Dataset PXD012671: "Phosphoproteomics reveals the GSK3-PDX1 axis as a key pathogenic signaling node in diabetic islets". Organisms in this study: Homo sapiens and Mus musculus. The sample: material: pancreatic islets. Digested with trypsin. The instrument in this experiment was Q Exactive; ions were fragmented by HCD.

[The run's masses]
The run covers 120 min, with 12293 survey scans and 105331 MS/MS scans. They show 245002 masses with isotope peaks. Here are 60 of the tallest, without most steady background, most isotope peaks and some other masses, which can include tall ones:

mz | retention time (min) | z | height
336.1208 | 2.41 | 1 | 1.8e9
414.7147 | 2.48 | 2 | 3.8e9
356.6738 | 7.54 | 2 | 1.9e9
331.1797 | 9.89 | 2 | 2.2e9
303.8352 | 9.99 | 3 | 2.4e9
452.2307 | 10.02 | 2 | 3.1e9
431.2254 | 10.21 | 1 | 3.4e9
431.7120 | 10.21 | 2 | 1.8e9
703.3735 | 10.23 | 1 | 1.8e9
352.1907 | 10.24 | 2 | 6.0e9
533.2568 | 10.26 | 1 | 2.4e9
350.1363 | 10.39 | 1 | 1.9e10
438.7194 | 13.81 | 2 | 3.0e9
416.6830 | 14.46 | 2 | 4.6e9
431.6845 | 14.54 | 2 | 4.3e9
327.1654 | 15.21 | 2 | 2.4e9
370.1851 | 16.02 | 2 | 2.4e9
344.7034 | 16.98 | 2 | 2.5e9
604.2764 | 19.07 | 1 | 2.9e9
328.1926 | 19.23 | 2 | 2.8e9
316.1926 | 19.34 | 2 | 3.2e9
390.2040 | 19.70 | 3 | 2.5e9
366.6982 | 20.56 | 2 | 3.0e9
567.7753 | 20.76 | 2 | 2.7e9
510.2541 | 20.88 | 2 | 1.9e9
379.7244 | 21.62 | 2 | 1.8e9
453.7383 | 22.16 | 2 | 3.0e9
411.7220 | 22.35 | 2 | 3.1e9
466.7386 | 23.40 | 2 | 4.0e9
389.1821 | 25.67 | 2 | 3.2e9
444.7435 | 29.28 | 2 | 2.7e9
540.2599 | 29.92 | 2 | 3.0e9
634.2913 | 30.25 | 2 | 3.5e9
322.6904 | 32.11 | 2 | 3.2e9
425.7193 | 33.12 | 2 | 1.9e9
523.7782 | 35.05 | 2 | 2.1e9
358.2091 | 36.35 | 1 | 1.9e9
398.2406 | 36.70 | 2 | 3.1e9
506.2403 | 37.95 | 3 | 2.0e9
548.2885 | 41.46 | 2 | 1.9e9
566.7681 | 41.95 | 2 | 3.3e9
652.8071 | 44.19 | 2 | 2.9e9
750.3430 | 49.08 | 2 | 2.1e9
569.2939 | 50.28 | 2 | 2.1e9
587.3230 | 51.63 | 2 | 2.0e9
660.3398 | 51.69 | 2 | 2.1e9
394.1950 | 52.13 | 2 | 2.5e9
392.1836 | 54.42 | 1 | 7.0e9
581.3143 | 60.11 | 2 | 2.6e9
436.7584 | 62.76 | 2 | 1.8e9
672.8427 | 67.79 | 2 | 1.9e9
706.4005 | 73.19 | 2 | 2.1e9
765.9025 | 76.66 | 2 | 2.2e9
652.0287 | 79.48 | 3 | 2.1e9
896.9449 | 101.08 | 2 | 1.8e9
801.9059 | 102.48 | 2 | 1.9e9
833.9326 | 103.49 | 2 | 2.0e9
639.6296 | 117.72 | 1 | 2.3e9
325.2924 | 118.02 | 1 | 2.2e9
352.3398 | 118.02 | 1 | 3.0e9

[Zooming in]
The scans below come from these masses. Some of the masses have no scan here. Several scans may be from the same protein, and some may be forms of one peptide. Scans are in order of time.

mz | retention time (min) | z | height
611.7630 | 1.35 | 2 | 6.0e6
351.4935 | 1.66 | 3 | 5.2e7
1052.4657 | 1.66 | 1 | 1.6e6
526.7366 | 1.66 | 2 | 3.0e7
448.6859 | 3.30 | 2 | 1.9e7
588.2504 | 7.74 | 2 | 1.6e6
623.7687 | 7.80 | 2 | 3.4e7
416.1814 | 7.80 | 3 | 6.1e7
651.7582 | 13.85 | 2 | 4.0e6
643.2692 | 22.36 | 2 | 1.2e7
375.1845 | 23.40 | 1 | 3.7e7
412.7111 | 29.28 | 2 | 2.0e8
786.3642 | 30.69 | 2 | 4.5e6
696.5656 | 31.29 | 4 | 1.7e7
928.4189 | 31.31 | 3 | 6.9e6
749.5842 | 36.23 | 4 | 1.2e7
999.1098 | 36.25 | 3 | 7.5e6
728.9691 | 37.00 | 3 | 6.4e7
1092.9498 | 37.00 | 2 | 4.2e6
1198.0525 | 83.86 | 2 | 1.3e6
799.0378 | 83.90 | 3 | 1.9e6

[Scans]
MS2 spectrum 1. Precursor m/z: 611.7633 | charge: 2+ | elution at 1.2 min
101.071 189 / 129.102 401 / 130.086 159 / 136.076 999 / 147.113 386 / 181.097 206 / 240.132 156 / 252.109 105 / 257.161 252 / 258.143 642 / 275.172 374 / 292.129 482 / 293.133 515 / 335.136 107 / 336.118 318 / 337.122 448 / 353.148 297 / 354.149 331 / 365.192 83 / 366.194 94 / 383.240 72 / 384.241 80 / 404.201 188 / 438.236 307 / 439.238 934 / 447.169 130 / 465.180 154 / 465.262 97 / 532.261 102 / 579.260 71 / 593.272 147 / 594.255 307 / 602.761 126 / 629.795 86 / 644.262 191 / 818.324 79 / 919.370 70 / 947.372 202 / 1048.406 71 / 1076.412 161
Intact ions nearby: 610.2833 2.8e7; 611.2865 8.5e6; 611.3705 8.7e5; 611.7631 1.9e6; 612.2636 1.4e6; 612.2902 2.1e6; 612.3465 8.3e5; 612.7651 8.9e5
Interpretation: GERGEDSSEEK (strong)
From: Secretogranin-1 (CHGB, P05060)
Fragment assignments:
101.071 189 (?) / 129.102 401 (y1-H2O) / 130.086 159 (y1-NH3) / 136.076 999 (?) / 147.113 386 (y1) / 181.097 206 (?) / 240.132 156 (?) / 252.109 105 (?) / 257.161 252 (?) / 258.143 642 (y2-H2O) / 275.172 374 (?) / 292.129 482 (?) / 293.133 515 (?) / 335.136 107 (?) / 336.118 318 (?) / 337.122 448 (?) / 353.148 297 (?) / 354.149 331 (?) / 365.192 83 (?) / 366.194 94 (?) / 383.240 72 (?) / 384.241 80 (?) / 404.201 188 (?) / 438.236 307 (?) / 439.238 934 (?) / 447.169 130 (?) / 465.180 154 (b9-H2O^2+) / 465.262 97 (?) / 532.261 102 (?) / 579.260 71 (y5) / 593.272 147 (?) / 594.255 307 (?) / 602.761 126 (prec-H2O^2+) / 629.795 86 (?) / 644.262 191 (b6) / 818.324 79 (b8) / 919.370 70 (a9) / 947.372 202 (b9) / 1048.406 71 (?) / 1076.412 161 (b10)

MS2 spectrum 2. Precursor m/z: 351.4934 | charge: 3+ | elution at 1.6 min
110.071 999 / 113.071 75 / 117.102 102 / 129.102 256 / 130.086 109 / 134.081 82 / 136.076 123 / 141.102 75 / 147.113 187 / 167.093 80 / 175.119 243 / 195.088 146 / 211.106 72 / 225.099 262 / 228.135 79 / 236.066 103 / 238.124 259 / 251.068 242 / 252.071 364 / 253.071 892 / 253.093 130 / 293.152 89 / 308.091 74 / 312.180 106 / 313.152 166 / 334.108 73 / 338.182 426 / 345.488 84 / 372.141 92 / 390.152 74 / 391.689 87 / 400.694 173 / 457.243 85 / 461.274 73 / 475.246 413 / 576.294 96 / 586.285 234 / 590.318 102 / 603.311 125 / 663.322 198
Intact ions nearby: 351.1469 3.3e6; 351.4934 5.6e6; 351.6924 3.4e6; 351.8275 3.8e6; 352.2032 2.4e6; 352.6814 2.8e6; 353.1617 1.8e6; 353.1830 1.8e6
Interpretation: DHHSTHYR (very strong)
From: Secretogranin-1 (CHGB, P05060)
Fragment assignments:
110.071 999 (immonium H) / 113.071 75 (?) / 117.102 102 (?) / 129.102 256 (?) / 130.086 109 (?) / 134.081 82 (?) / 136.076 123 (immonium Y) / 141.102 75 (?) / 147.113 187 (?) / 167.093 80 (?) / 175.119 243 (y1) / 195.088 146 (?) / 211.106 72 (?) / 225.099 262 (a2) / 228.135 79 (?) / 236.066 103 (?) / 238.124 259 (y3^2+) / 251.068 242 (?) / 252.071 364 (?) / 253.071 892 (?) / 253.093 130 (b2) / 293.152 89 (?) / 308.091 74 (?) / 312.180 106 (?) / 313.152 166 (y7^3+) / 334.108 73 (?) / 338.182 426 (y2) / 345.488 84 (prec-H2O^3+) / 372.141 92 (b3-H2O) / 390.152 74 (b3) / 391.689 87 (y6-H2O^2+) / 400.694 173 (y6^2+) / 457.243 85 (?) / 461.274 73 (?) / 475.246 413 (y3) / 576.294 96 (y4) / 586.285 234 (?) / 590.318 102 (?) / 603.311 125 (?) / 663.322 198 (y5)

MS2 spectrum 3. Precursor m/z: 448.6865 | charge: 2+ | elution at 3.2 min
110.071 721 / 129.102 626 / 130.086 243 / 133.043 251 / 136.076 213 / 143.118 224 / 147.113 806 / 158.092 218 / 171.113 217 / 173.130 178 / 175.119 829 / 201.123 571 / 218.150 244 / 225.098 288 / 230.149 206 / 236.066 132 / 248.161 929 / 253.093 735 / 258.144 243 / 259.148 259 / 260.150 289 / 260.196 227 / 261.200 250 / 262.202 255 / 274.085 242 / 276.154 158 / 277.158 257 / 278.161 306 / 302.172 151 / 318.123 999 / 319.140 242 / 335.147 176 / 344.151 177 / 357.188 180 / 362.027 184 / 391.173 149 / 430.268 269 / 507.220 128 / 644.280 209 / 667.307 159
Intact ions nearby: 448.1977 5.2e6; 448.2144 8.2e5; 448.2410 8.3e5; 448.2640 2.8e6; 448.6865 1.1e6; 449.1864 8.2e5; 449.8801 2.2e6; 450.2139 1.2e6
Relative to scan 2, the neutral mass is about 156.10 Da lighter. The peaks in common include scan 2's b2. Shifted by that mass: scan 2's y3 to 319.140 (y2 here), y5 to 507.220 (y4 here).
Interpretation: DHHSTHY (moderate)
From: Secretogranin-1 (CHGB, P05060), if the peptide is right
Fragment assignments:
110.071 721 (immonium H) / 129.102 626 (?) / 130.086 243 (?) / 133.043 251 (?) / 136.076 213 (immonium Y) / 143.118 224 (?) / 147.113 806 (?) / 158.092 218 (?) / 171.113 217 (?) / 173.130 178 (?) / 175.119 829 (?) / 201.123 571 (?) / 218.150 244 (?) / 225.098 288 (a2) / 230.149 206 (?) / 236.066 132 (?) / 248.161 929 (?) / 253.093 735 (b2) / 258.144 243 (?) / 259.148 259 (?) / 260.150 289 (?) / 260.196 227 (?) / 261.200 250 (?) / 262.202 255 (?) / 274.085 242 (?) / 276.154 158 (?) / 277.158 257 (?) / 278.161 306 (?) / 302.172 151 (?) / 318.123 999 (?) / 319.140 242 (y2) / 335.147 176 (?) / 344.151 177 (?) / 357.188 180 (?) / 362.027 184 (?) / 391.173 149 (y6^2+) / 430.268 269 (?) / 507.220 128 (y4) / 644.280 209 (y5) / 667.307 159 (?)

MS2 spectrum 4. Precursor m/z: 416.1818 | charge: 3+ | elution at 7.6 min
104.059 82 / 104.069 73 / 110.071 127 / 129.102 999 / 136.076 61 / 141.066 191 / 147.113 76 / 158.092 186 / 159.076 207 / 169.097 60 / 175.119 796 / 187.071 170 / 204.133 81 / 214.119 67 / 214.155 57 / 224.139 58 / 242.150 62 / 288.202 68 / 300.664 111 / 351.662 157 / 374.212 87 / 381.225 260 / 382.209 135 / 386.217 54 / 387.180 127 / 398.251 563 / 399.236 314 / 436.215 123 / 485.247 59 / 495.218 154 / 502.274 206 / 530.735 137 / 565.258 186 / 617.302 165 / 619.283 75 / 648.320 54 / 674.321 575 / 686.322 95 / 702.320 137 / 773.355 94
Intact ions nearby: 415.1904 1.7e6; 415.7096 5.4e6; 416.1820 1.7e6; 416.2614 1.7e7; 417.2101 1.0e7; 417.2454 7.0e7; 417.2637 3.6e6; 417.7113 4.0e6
Interpretation: ADASEAHESSSR (very strong)
From: Secretogranin-1 (CHGB, P05060)
Fragment assignments:
104.059 82 (?) / 104.069 73 (?) / 110.071 127 (immonium H) / 129.102 999 (?) / 136.076 61 (?) / 141.066 191 (?) / 147.113 76 (?) / 158.092 186 (y1-NH3) / 159.076 207 (a2) / 169.097 60 (?) / 175.119 796 (y1) / 187.071 170 (b2) / 204.133 81 (?) / 214.119 67 (?) / 214.155 57 (?) / 224.139 58 (?) / 242.150 62 (?) / 288.202 68 (?) / 300.664 111 (?) / 351.662 157 (y6^2+) / 374.212 87 (?) / 381.225 260 (?) / 382.209 135 (?) / 386.217 54 (?) / 387.180 127 (y7^2+) / 398.251 563 (?) / 399.236 314 (?) / 436.215 123 (y4) / 485.247 59 (?) / 495.218 154 (y9^2+) / 502.274 206 (?) / 530.735 137 (y10^2+) / 565.258 186 (y5) / 617.302 165 (?) / 619.283 75 (?) / 648.320 54 (?) / 674.321 575 (?) / 686.322 95 (?) / 702.320 137 (y6) / 773.355 94 (y7)

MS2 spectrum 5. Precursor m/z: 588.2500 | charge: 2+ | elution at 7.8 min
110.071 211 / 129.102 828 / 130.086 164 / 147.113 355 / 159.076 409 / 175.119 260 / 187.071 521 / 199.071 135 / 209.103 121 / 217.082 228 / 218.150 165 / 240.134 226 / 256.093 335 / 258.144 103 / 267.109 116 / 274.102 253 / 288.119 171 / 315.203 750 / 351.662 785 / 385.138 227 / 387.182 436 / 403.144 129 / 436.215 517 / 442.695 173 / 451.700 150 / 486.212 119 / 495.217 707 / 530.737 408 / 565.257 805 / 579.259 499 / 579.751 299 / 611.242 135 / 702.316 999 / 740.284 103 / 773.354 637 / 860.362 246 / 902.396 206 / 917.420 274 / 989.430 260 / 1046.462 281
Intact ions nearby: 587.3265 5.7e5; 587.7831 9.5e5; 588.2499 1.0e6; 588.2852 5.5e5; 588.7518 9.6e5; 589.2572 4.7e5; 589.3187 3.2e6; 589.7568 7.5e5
Compared with scan 4, this peptide measures about 71.04 Da lighter. Shared peaks include that scan's y4, y5, y6, y6^2+, y7, y7^2+, y9^2+ and y10^2+.
Interpretation: DASEAHESSSR (very strong)
From: Secretogranin-1 (CHGB, P05060)
Fragment assignments:
110.071 211 (immonium H) / 129.102 828 (?) / 130.086 164 (?) / 147.113 355 (?) / 159.076 409 (a2) / 175.119 260 (y1) / 187.071 521 (b2) / 199.071 135 (int SE-H2O) / 209.103 121 (int AH) / 217.082 228 (int SE) / 218.150 165 (?) / 240.134 226 (?) / 256.093 335 (b3-H2O) / 258.144 103 (?) / 267.109 116 (int HE) / 274.102 253 (b3) / 288.119 171 (int ASE) / 315.203 750 (?) / 351.662 785 (y6^2+) / 385.138 227 (b4-H2O) / 387.182 436 (y7^2+) / 403.144 129 (b4) / 436.215 517 (y4) / 442.695 173 (y8-H2O^2+) / 451.700 150 (y8^2+) / 486.212 119 (y9-H2O^2+) / 495.217 707 (y9^2+) / 530.737 408 (y10^2+) / 565.257 805 (y5) / 579.259 499 (?) / 579.751 299 (?) / 611.242 135 (b6) / 702.316 999 (y6) / 740.284 103 (b7) / 773.354 637 (y7) / 860.362 246 (?) / 902.396 206 (y8) / 917.420 274 (?) / 989.430 260 (y9) / 1046.462 281 (?)

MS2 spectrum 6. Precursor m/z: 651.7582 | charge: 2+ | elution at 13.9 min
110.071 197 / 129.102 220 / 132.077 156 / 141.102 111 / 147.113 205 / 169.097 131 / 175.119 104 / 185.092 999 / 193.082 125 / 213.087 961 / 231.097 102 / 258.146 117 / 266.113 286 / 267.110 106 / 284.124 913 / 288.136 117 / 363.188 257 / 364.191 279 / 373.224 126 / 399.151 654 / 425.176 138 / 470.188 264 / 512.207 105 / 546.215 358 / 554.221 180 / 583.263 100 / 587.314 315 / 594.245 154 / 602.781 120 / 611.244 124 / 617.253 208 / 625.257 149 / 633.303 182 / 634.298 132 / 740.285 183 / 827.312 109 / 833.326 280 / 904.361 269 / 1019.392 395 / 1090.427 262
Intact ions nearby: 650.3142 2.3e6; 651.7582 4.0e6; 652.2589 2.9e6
Interpretation: DPADASEAHESSS (very strong)
From: Secretogranin-1 (CHGB, P05060)
Fragment assignments:
110.071 197 (immonium H) / 129.102 220 (?) / 132.077 156 (?) / 141.102 111 (int PA-CO) / 147.113 205 (?) / 169.097 131 (int PA) / 175.119 104 (?) / 185.092 999 (a2) / 193.082 125 (y2) / 213.087 961 (b2) / 231.097 102 (?) / 258.146 117 (?) / 266.113 286 (b3-H2O) / 267.110 106 (int HE) / 284.124 913 (b3) / 288.136 117 (?) / 363.188 257 (?) / 364.191 279 (?) / 373.224 126 (?) / 399.151 654 (b4) / 425.176 138 (int SEAH) / 470.188 264 (b5) / 512.207 105 (b10^2+) / 546.215 358 (y5) / 554.221 180 (?) / 583.263 100 (?) / 587.314 315 (?) / 594.245 154 (y12^2+) / 602.781 120 (?) / 611.244 124 (?) / 617.253 208 (y6) / 625.257 149 (?) / 633.303 182 (?) / 634.298 132 (?) / 740.285 183 (?) / 827.312 109 (?) / 833.326 280 (y8) / 904.361 269 (y9) / 1019.392 395 (y10) / 1090.427 262 (y11)

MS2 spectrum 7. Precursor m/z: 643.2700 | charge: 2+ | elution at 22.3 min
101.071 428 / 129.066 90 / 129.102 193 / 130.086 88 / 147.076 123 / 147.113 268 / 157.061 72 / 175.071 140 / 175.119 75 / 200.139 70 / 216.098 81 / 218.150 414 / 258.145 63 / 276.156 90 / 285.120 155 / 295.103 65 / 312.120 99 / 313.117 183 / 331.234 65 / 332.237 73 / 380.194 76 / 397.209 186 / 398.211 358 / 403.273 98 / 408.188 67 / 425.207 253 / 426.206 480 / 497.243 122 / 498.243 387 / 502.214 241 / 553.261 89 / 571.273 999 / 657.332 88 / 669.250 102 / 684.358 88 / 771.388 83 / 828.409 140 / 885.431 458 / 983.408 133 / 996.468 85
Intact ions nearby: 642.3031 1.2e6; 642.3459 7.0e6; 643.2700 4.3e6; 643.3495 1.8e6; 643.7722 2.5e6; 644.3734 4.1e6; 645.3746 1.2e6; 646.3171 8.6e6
Interpretation: SSQGGSLPS[+79.9663]EEK (strong)
From: Secretogranin-1 (CHGB, P05060)
Fragment assignments:
101.071 428 (immonium Q) / 129.066 90 (?) / 129.102 193 (y1-H2O) / 130.086 88 (y1-NH3) / 147.076 123 (a2) / 147.113 268 (y1) / 157.061 72 (b2-H2O) / 175.071 140 (b2) / 175.119 75 (?) / 200.139 70 (?) / 216.098 81 (int SQ) / 218.150 414 (?) / 258.145 63 (y2-H2O) / 276.156 90 (y2) / 285.120 155 (b3-H2O) / 295.103 65 (?) / 312.120 99 (?) / 313.117 183 (?) / 331.234 65 (?) / 332.237 73 (?) / 380.194 76 (?) / 397.209 186 (?) / 398.211 358 (?) / 403.273 98 (?) / 408.188 67 (?) / 425.207 253 (?) / 426.206 480 (?) / 497.243 122 (?) / 498.243 387 (?) / 502.214 241 (?) / 553.261 89 (?) / 571.273 999 (y5-H3PO4) / 657.332 88 (?) / 669.250 102 (y5) / 684.358 88 (y6-H3PO4) / 771.388 83 (y7-H3PO4) / 828.409 140 (y8-H3PO4) / 885.431 458 (y9-H3PO4) / 983.408 133 (y9) / 996.468 85 (?)

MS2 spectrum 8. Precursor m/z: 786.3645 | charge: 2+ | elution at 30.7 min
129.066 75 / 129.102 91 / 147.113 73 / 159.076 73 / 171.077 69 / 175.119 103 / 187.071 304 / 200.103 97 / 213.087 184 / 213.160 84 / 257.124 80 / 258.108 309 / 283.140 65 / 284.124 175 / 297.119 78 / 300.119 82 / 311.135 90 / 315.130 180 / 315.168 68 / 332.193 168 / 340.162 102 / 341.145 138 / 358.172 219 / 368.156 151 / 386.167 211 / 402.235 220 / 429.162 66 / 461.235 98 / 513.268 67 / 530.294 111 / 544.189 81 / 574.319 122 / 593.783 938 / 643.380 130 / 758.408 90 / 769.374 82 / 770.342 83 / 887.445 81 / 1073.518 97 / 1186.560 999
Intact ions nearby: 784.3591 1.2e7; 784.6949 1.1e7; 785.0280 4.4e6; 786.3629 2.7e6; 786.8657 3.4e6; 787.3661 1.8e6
Interpretation: GEAGAP[+15.9949]GEEDIQGPTK (strong)
From: Secretogranin-1 (CHGB, P05060)
Fragment assignments:
129.066 75 (int AG) / 129.102 91 (y1-H2O) / 147.113 73 (y1) / 159.076 73 (a2) / 171.077 69 (int P[+15.9949]G) / 175.119 103 (?) / 187.071 304 (b2) / 200.103 97 (int AGA) / 213.087 184 (?) / 213.160 84 (?) / 257.124 80 (?) / 258.108 309 (b3) / 283.140 65 (int QGP) / 284.124 175 (?) / 297.119 78 (b4-H2O) / 300.119 82 (int P[+15.9949]GE) / 311.135 90 (?) / 315.130 180 (b4) / 315.168 68 (?) / 332.193 168 (?) / 340.162 102 (?) / 341.145 138 (?) / 358.172 219 (a5) / 368.156 151 (b5-H2O) / 386.167 211 (b5) / 402.235 220 (y4) / 429.162 66 (int P[+15.9949]GEE) / 461.235 98 (?) / 513.268 67 (y5-NH3) / 530.294 111 (y5) / 544.189 81 (int P[+15.9949]GEED) / 574.319 122 (?) / 593.783 938 (y11^2+) / 643.380 130 (y6) / 758.408 90 (y7) / 769.374 82 (?) / 770.342 83 (?) / 887.445 81 (y8) / 1073.518 97 (y10) / 1186.560 999 (y11)

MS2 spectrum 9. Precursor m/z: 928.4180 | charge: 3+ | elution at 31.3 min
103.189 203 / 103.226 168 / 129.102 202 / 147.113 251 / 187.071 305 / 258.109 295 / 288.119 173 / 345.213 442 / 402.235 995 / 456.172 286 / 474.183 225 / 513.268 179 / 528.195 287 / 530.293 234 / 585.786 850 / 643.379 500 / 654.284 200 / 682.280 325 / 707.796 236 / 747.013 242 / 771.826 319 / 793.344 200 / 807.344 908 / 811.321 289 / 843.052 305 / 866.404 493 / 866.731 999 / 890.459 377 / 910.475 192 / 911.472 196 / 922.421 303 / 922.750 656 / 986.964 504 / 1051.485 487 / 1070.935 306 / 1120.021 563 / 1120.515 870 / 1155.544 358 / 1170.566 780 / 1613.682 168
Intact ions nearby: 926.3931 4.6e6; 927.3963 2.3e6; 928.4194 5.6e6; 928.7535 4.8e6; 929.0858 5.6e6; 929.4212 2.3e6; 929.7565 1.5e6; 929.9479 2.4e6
Against scan 4, this peptide measures about 1536.71 Da heavier. Recurring here: scan 4's b2. Moved by the same mass, divided by the ion's charge: scan 4's y6^2+ to 1120.021 (y22^2+ here), y7^2+ to 1155.544 (y23^2+ here).
Interpretation: ADASEAHESSSRGEAGAPGEEDIQGPTK (very strong)
From: Secretogranin-1 (CHGB, P05060)
Fragment assignments:
103.189 203 (?) / 103.226 168 (?) / 129.102 202 (y1-H2O) / 147.113 251 (y1) / 187.071 305 (b2) / 258.109 295 (b3) / 288.119 173 (int ASE) / 345.213 442 (y3) / 402.235 995 (y4) / 456.172 286 (b5-H2O) / 474.183 225 (b5) / 513.268 179 (y5-NH3) / 528.195 287 (int PGEED) / 530.293 234 (y5) / 585.786 850 (y11^2+) / 643.379 500 (y6) / 654.284 200 (a7) / 682.280 325 (b7) / 707.796 236 (b14^2+) / 747.013 242 (?) / 771.826 319 (b16^2+) / 793.344 200 (?) / 807.344 908 (b17^2+) / 811.321 289 (b8) / 843.052 305 (?) / 866.404 493 (?) / 866.731 999 (?) / 890.459 377 (?) / 910.475 192 (?) / 911.472 196 (?) / 922.421 303 (prec-H2O^3+) / 922.750 656 (prec-NH3^3+) / 986.964 504 (y20^2+) / 1051.485 487 (y21^2+) / 1070.935 306 (b22^2+) / 1120.021 563 (y22^2+) / 1120.515 870 (y22^2+ isotope) / 1155.544 358 (y23^2+) / 1170.566 780 (y11) / 1613.682 168 (b17)

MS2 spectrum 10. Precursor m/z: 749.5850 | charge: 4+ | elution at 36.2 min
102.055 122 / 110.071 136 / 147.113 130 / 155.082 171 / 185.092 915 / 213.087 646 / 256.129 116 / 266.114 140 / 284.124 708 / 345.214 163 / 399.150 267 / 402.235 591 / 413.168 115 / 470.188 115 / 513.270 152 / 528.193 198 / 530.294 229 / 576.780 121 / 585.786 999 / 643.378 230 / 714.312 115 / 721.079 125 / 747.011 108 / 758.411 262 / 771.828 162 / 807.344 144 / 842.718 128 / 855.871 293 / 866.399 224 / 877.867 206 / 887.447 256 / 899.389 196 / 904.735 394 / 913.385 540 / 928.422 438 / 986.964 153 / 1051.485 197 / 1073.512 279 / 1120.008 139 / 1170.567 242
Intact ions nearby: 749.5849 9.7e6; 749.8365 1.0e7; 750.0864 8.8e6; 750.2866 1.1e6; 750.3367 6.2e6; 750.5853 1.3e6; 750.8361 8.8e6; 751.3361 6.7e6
Compared with scan 9, this peptide measures about 212.08 Da heavier. The peaks in common include scan 9's y4, y5, y6, y11, y11^2+, y20^2+, y21^2+ and y22^2+. Shifted by that mass, divided by the ion's charge: that scan's b2 to 399.150 (b4 here), b3 to 470.188 (b5 here), b16^2+ to 877.867 (b18^2+ here), b17^2+ to 913.385 (b19^2+ here).
Interpretation: DPADASEAHESSSRGEAGAPGEEDIQGPTK (very strong)
From: Secretogranin-1 (CHGB, P05060)
Fragment assignments:
102.055 122 (immonium E) / 110.071 136 (immonium H) / 147.113 130 (y1) / 155.082 171 (int PG) / 185.092 915 (a2) / 213.087 646 (b2) / 256.129 116 (a3) / 266.114 140 (b3-H2O) / 284.124 708 (b3) / 345.214 163 (y3) / 399.150 267 (b4) / 402.235 591 (y4) / 413.168 115 (int PGEE) / 470.188 115 (b5) / 513.270 152 (y5-NH3) / 528.193 198 (int PGEED) / 530.294 229 (y5) / 576.780 121 (y11-H2O^2+) / 585.786 999 (y11^2+) / 643.378 230 (y6) / 714.312 115 (?) / 721.079 125 (?) / 747.011 108 (y22^3+) / 758.411 262 (y7) / 771.828 162 (?) / 807.344 144 (?) / 842.718 128 (y25^3+) / 855.871 293 (?) / 866.399 224 (y26^3+) / 877.867 206 (b18^2+) / 887.447 256 (y8) / 899.389 196 (?) / 904.735 394 (y27^3+) / 913.385 540 (b19^2+) / 928.422 438 (y28^3+) / 986.964 153 (y20^2+) / 1051.485 197 (y21^2+) / 1073.512 279 (y10) / 1120.008 139 (y22^2+) / 1170.567 242 (y11)

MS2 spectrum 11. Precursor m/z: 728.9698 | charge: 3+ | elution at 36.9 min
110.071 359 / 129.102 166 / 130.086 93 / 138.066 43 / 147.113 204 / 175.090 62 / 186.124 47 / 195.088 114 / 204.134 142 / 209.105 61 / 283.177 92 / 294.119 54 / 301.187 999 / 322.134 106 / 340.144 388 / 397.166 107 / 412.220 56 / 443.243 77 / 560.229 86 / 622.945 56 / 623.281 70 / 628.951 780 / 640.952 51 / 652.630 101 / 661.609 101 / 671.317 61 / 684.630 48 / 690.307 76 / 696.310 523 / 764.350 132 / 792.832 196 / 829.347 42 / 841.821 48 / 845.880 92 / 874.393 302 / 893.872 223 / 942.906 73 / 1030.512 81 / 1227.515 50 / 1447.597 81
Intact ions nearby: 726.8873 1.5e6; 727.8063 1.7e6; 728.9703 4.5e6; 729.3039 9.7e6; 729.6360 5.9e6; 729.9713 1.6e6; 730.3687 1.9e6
Interpretation: MAHGYGEES[+79.9663]EEERGLEPGK (strong)
From: Secretogranin-1 (CHGB, P05060)
Fragment assignments:
110.071 359 (immonium H) / 129.102 166 (y1-H2O) / 130.086 93 (y1-NH3) / 138.066 43 (?) / 147.113 204 (y1) / 175.090 62 (a2) / 186.124 47 (y2-H2O) / 195.088 114 (int HG) / 204.134 142 (y2) / 209.105 61 (int AH) / 283.177 92 (y3-H2O) / 294.119 54 (?) / 301.187 999 (y3) / 322.134 106 (b3-H2O) / 340.144 388 (b3) / 397.166 107 (b4) / 412.220 56 (y4-H2O) / 443.243 77 (y8^2+) / 560.229 86 (b5) / 622.945 56 (?) / 623.281 70 (?) / 628.951 780 (?) / 640.952 51 (?) / 652.630 101 (?) / 661.609 101 (y17^3+) / 671.317 61 (y12-H3PO4^2+) / 684.630 48 (?) / 690.307 76 (?) / 696.310 523 (prec-H3PO4^3+) / 764.350 132 (y14-H3PO4^2+) / 792.832 196 (?) / 829.347 42 (b15-H3PO4^2+) / 841.821 48 (?) / 845.880 92 (y15-H3PO4^2+) / 874.393 302 (y16-H3PO4^2+) / 893.872 223 (b16-H3PO4^2+) / 942.906 73 (?) / 1030.512 81 (?) / 1227.515 50 (?) / 1447.597 81 (?)

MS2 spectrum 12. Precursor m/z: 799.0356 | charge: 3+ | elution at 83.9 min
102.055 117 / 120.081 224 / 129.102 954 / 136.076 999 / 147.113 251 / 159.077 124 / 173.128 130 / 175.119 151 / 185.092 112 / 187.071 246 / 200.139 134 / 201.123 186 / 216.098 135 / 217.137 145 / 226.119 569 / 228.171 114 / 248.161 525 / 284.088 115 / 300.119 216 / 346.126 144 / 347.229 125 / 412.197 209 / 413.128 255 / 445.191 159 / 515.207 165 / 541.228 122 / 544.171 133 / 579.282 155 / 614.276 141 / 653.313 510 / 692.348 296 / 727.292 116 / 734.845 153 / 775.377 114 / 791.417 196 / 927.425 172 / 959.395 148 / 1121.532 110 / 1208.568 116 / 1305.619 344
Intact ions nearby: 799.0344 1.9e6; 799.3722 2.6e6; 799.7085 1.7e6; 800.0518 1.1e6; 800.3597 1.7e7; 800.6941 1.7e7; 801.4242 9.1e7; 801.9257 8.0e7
Interpretation: ADEPQWSLYPSDSQVSEEVKT (very strong)
From: Secretogranin-1 (CHGB, P05060)
Fragment assignments:
102.055 117 (y1-H2O) / 120.081 224 (?) / 129.102 954 (?) / 136.076 999 (immonium Y) / 147.113 251 (?) / 159.077 124 (a2) / 173.128 130 (int SL-CO) / 175.119 151 (?) / 185.092 112 (int PS) / 187.071 246 (b2) / 200.139 134 (?) / 201.123 186 (int SL) / 216.098 135 (int SQ) / 217.137 145 (?) / 226.119 569 (int PQ) / 228.171 114 (int VK) / 248.161 525 (y2) / 284.088 115 (?) / 300.119 216 (int PSD) / 346.126 144 (int SEE) / 347.229 125 (y3) / 412.197 209 (int PQW) / 413.128 255 (?) / 445.191 159 (int VSEE) / 515.207 165 (int PSDSQ) / 541.228 122 (b5) / 544.171 133 (?) / 579.282 155 (?) / 614.276 141 (int PSDSQV) / 653.313 510 (y12^2+) / 692.348 296 (y6) / 727.292 116 (?) / 734.845 153 (y13^2+) / 775.377 114 (int PQWSLY) / 791.417 196 (y7) / 927.425 172 (b8) / 959.395 148 (?) / 1121.532 110 (y10) / 1208.568 116 (y11) / 1305.619 344 (y12)

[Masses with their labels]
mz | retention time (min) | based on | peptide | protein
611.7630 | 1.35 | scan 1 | GERGEDSSEEK | CHGB
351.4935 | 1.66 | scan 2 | DHHSTHYR | CHGB
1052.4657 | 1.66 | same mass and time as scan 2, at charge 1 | DHHSTHYR | CHGB
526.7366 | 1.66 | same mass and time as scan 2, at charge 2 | DHHSTHYR | CHGB
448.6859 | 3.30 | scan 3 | DHHSTHY (uncertain) | CHGB, if the peptide is right
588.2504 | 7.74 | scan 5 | DASEAHESSSR | CHGB
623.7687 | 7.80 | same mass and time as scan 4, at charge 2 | ADASEAHESSSR | CHGB
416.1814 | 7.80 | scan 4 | ADASEAHESSSR | CHGB
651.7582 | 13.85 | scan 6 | DPADASEAHESSS | CHGB
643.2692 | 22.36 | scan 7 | SSQGGSLPS[+79.9663]EEK | CHGB
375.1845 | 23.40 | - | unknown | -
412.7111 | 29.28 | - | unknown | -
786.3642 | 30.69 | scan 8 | GEAGAP[+15.9949]GEEDIQGPTK | CHGB
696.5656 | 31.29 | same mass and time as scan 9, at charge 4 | ADASEAHESSSRGEAGAPGEEDIQGPTK | CHGB
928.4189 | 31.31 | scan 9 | ADASEAHESSSRGEAGAPGEEDIQGPTK | CHGB
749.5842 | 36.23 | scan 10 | DPADASEAHESSSRGEAGAPGEEDIQGPTK | CHGB
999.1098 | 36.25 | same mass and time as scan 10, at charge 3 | DPADASEAHESSSRGEAGAPGEEDIQGPTK | CHGB
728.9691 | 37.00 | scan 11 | MAHGYGEES[+79.9663]EEERGLEPGK | CHGB
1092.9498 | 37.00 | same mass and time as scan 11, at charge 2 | MAHGYGEES[+79.9663]EEERGLEPGK | CHGB
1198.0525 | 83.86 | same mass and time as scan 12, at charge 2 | ADEPQWSLYPSDSQVSEEVKT | CHGB
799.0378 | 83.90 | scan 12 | ADEPQWSLYPSDSQVSEEVKT | CHGB

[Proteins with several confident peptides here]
- Scans 1, 2, 4, 5, 6, 7, 8, 9, 10, 11 and 12: 11 peptides of Secretogranin-1 (CHGB, P05060). These scans cover residues 88-117, 134-154, 176-186, 293-304, 326-333 and 397-415 of its 677 residues. Scan 3 may belong here too.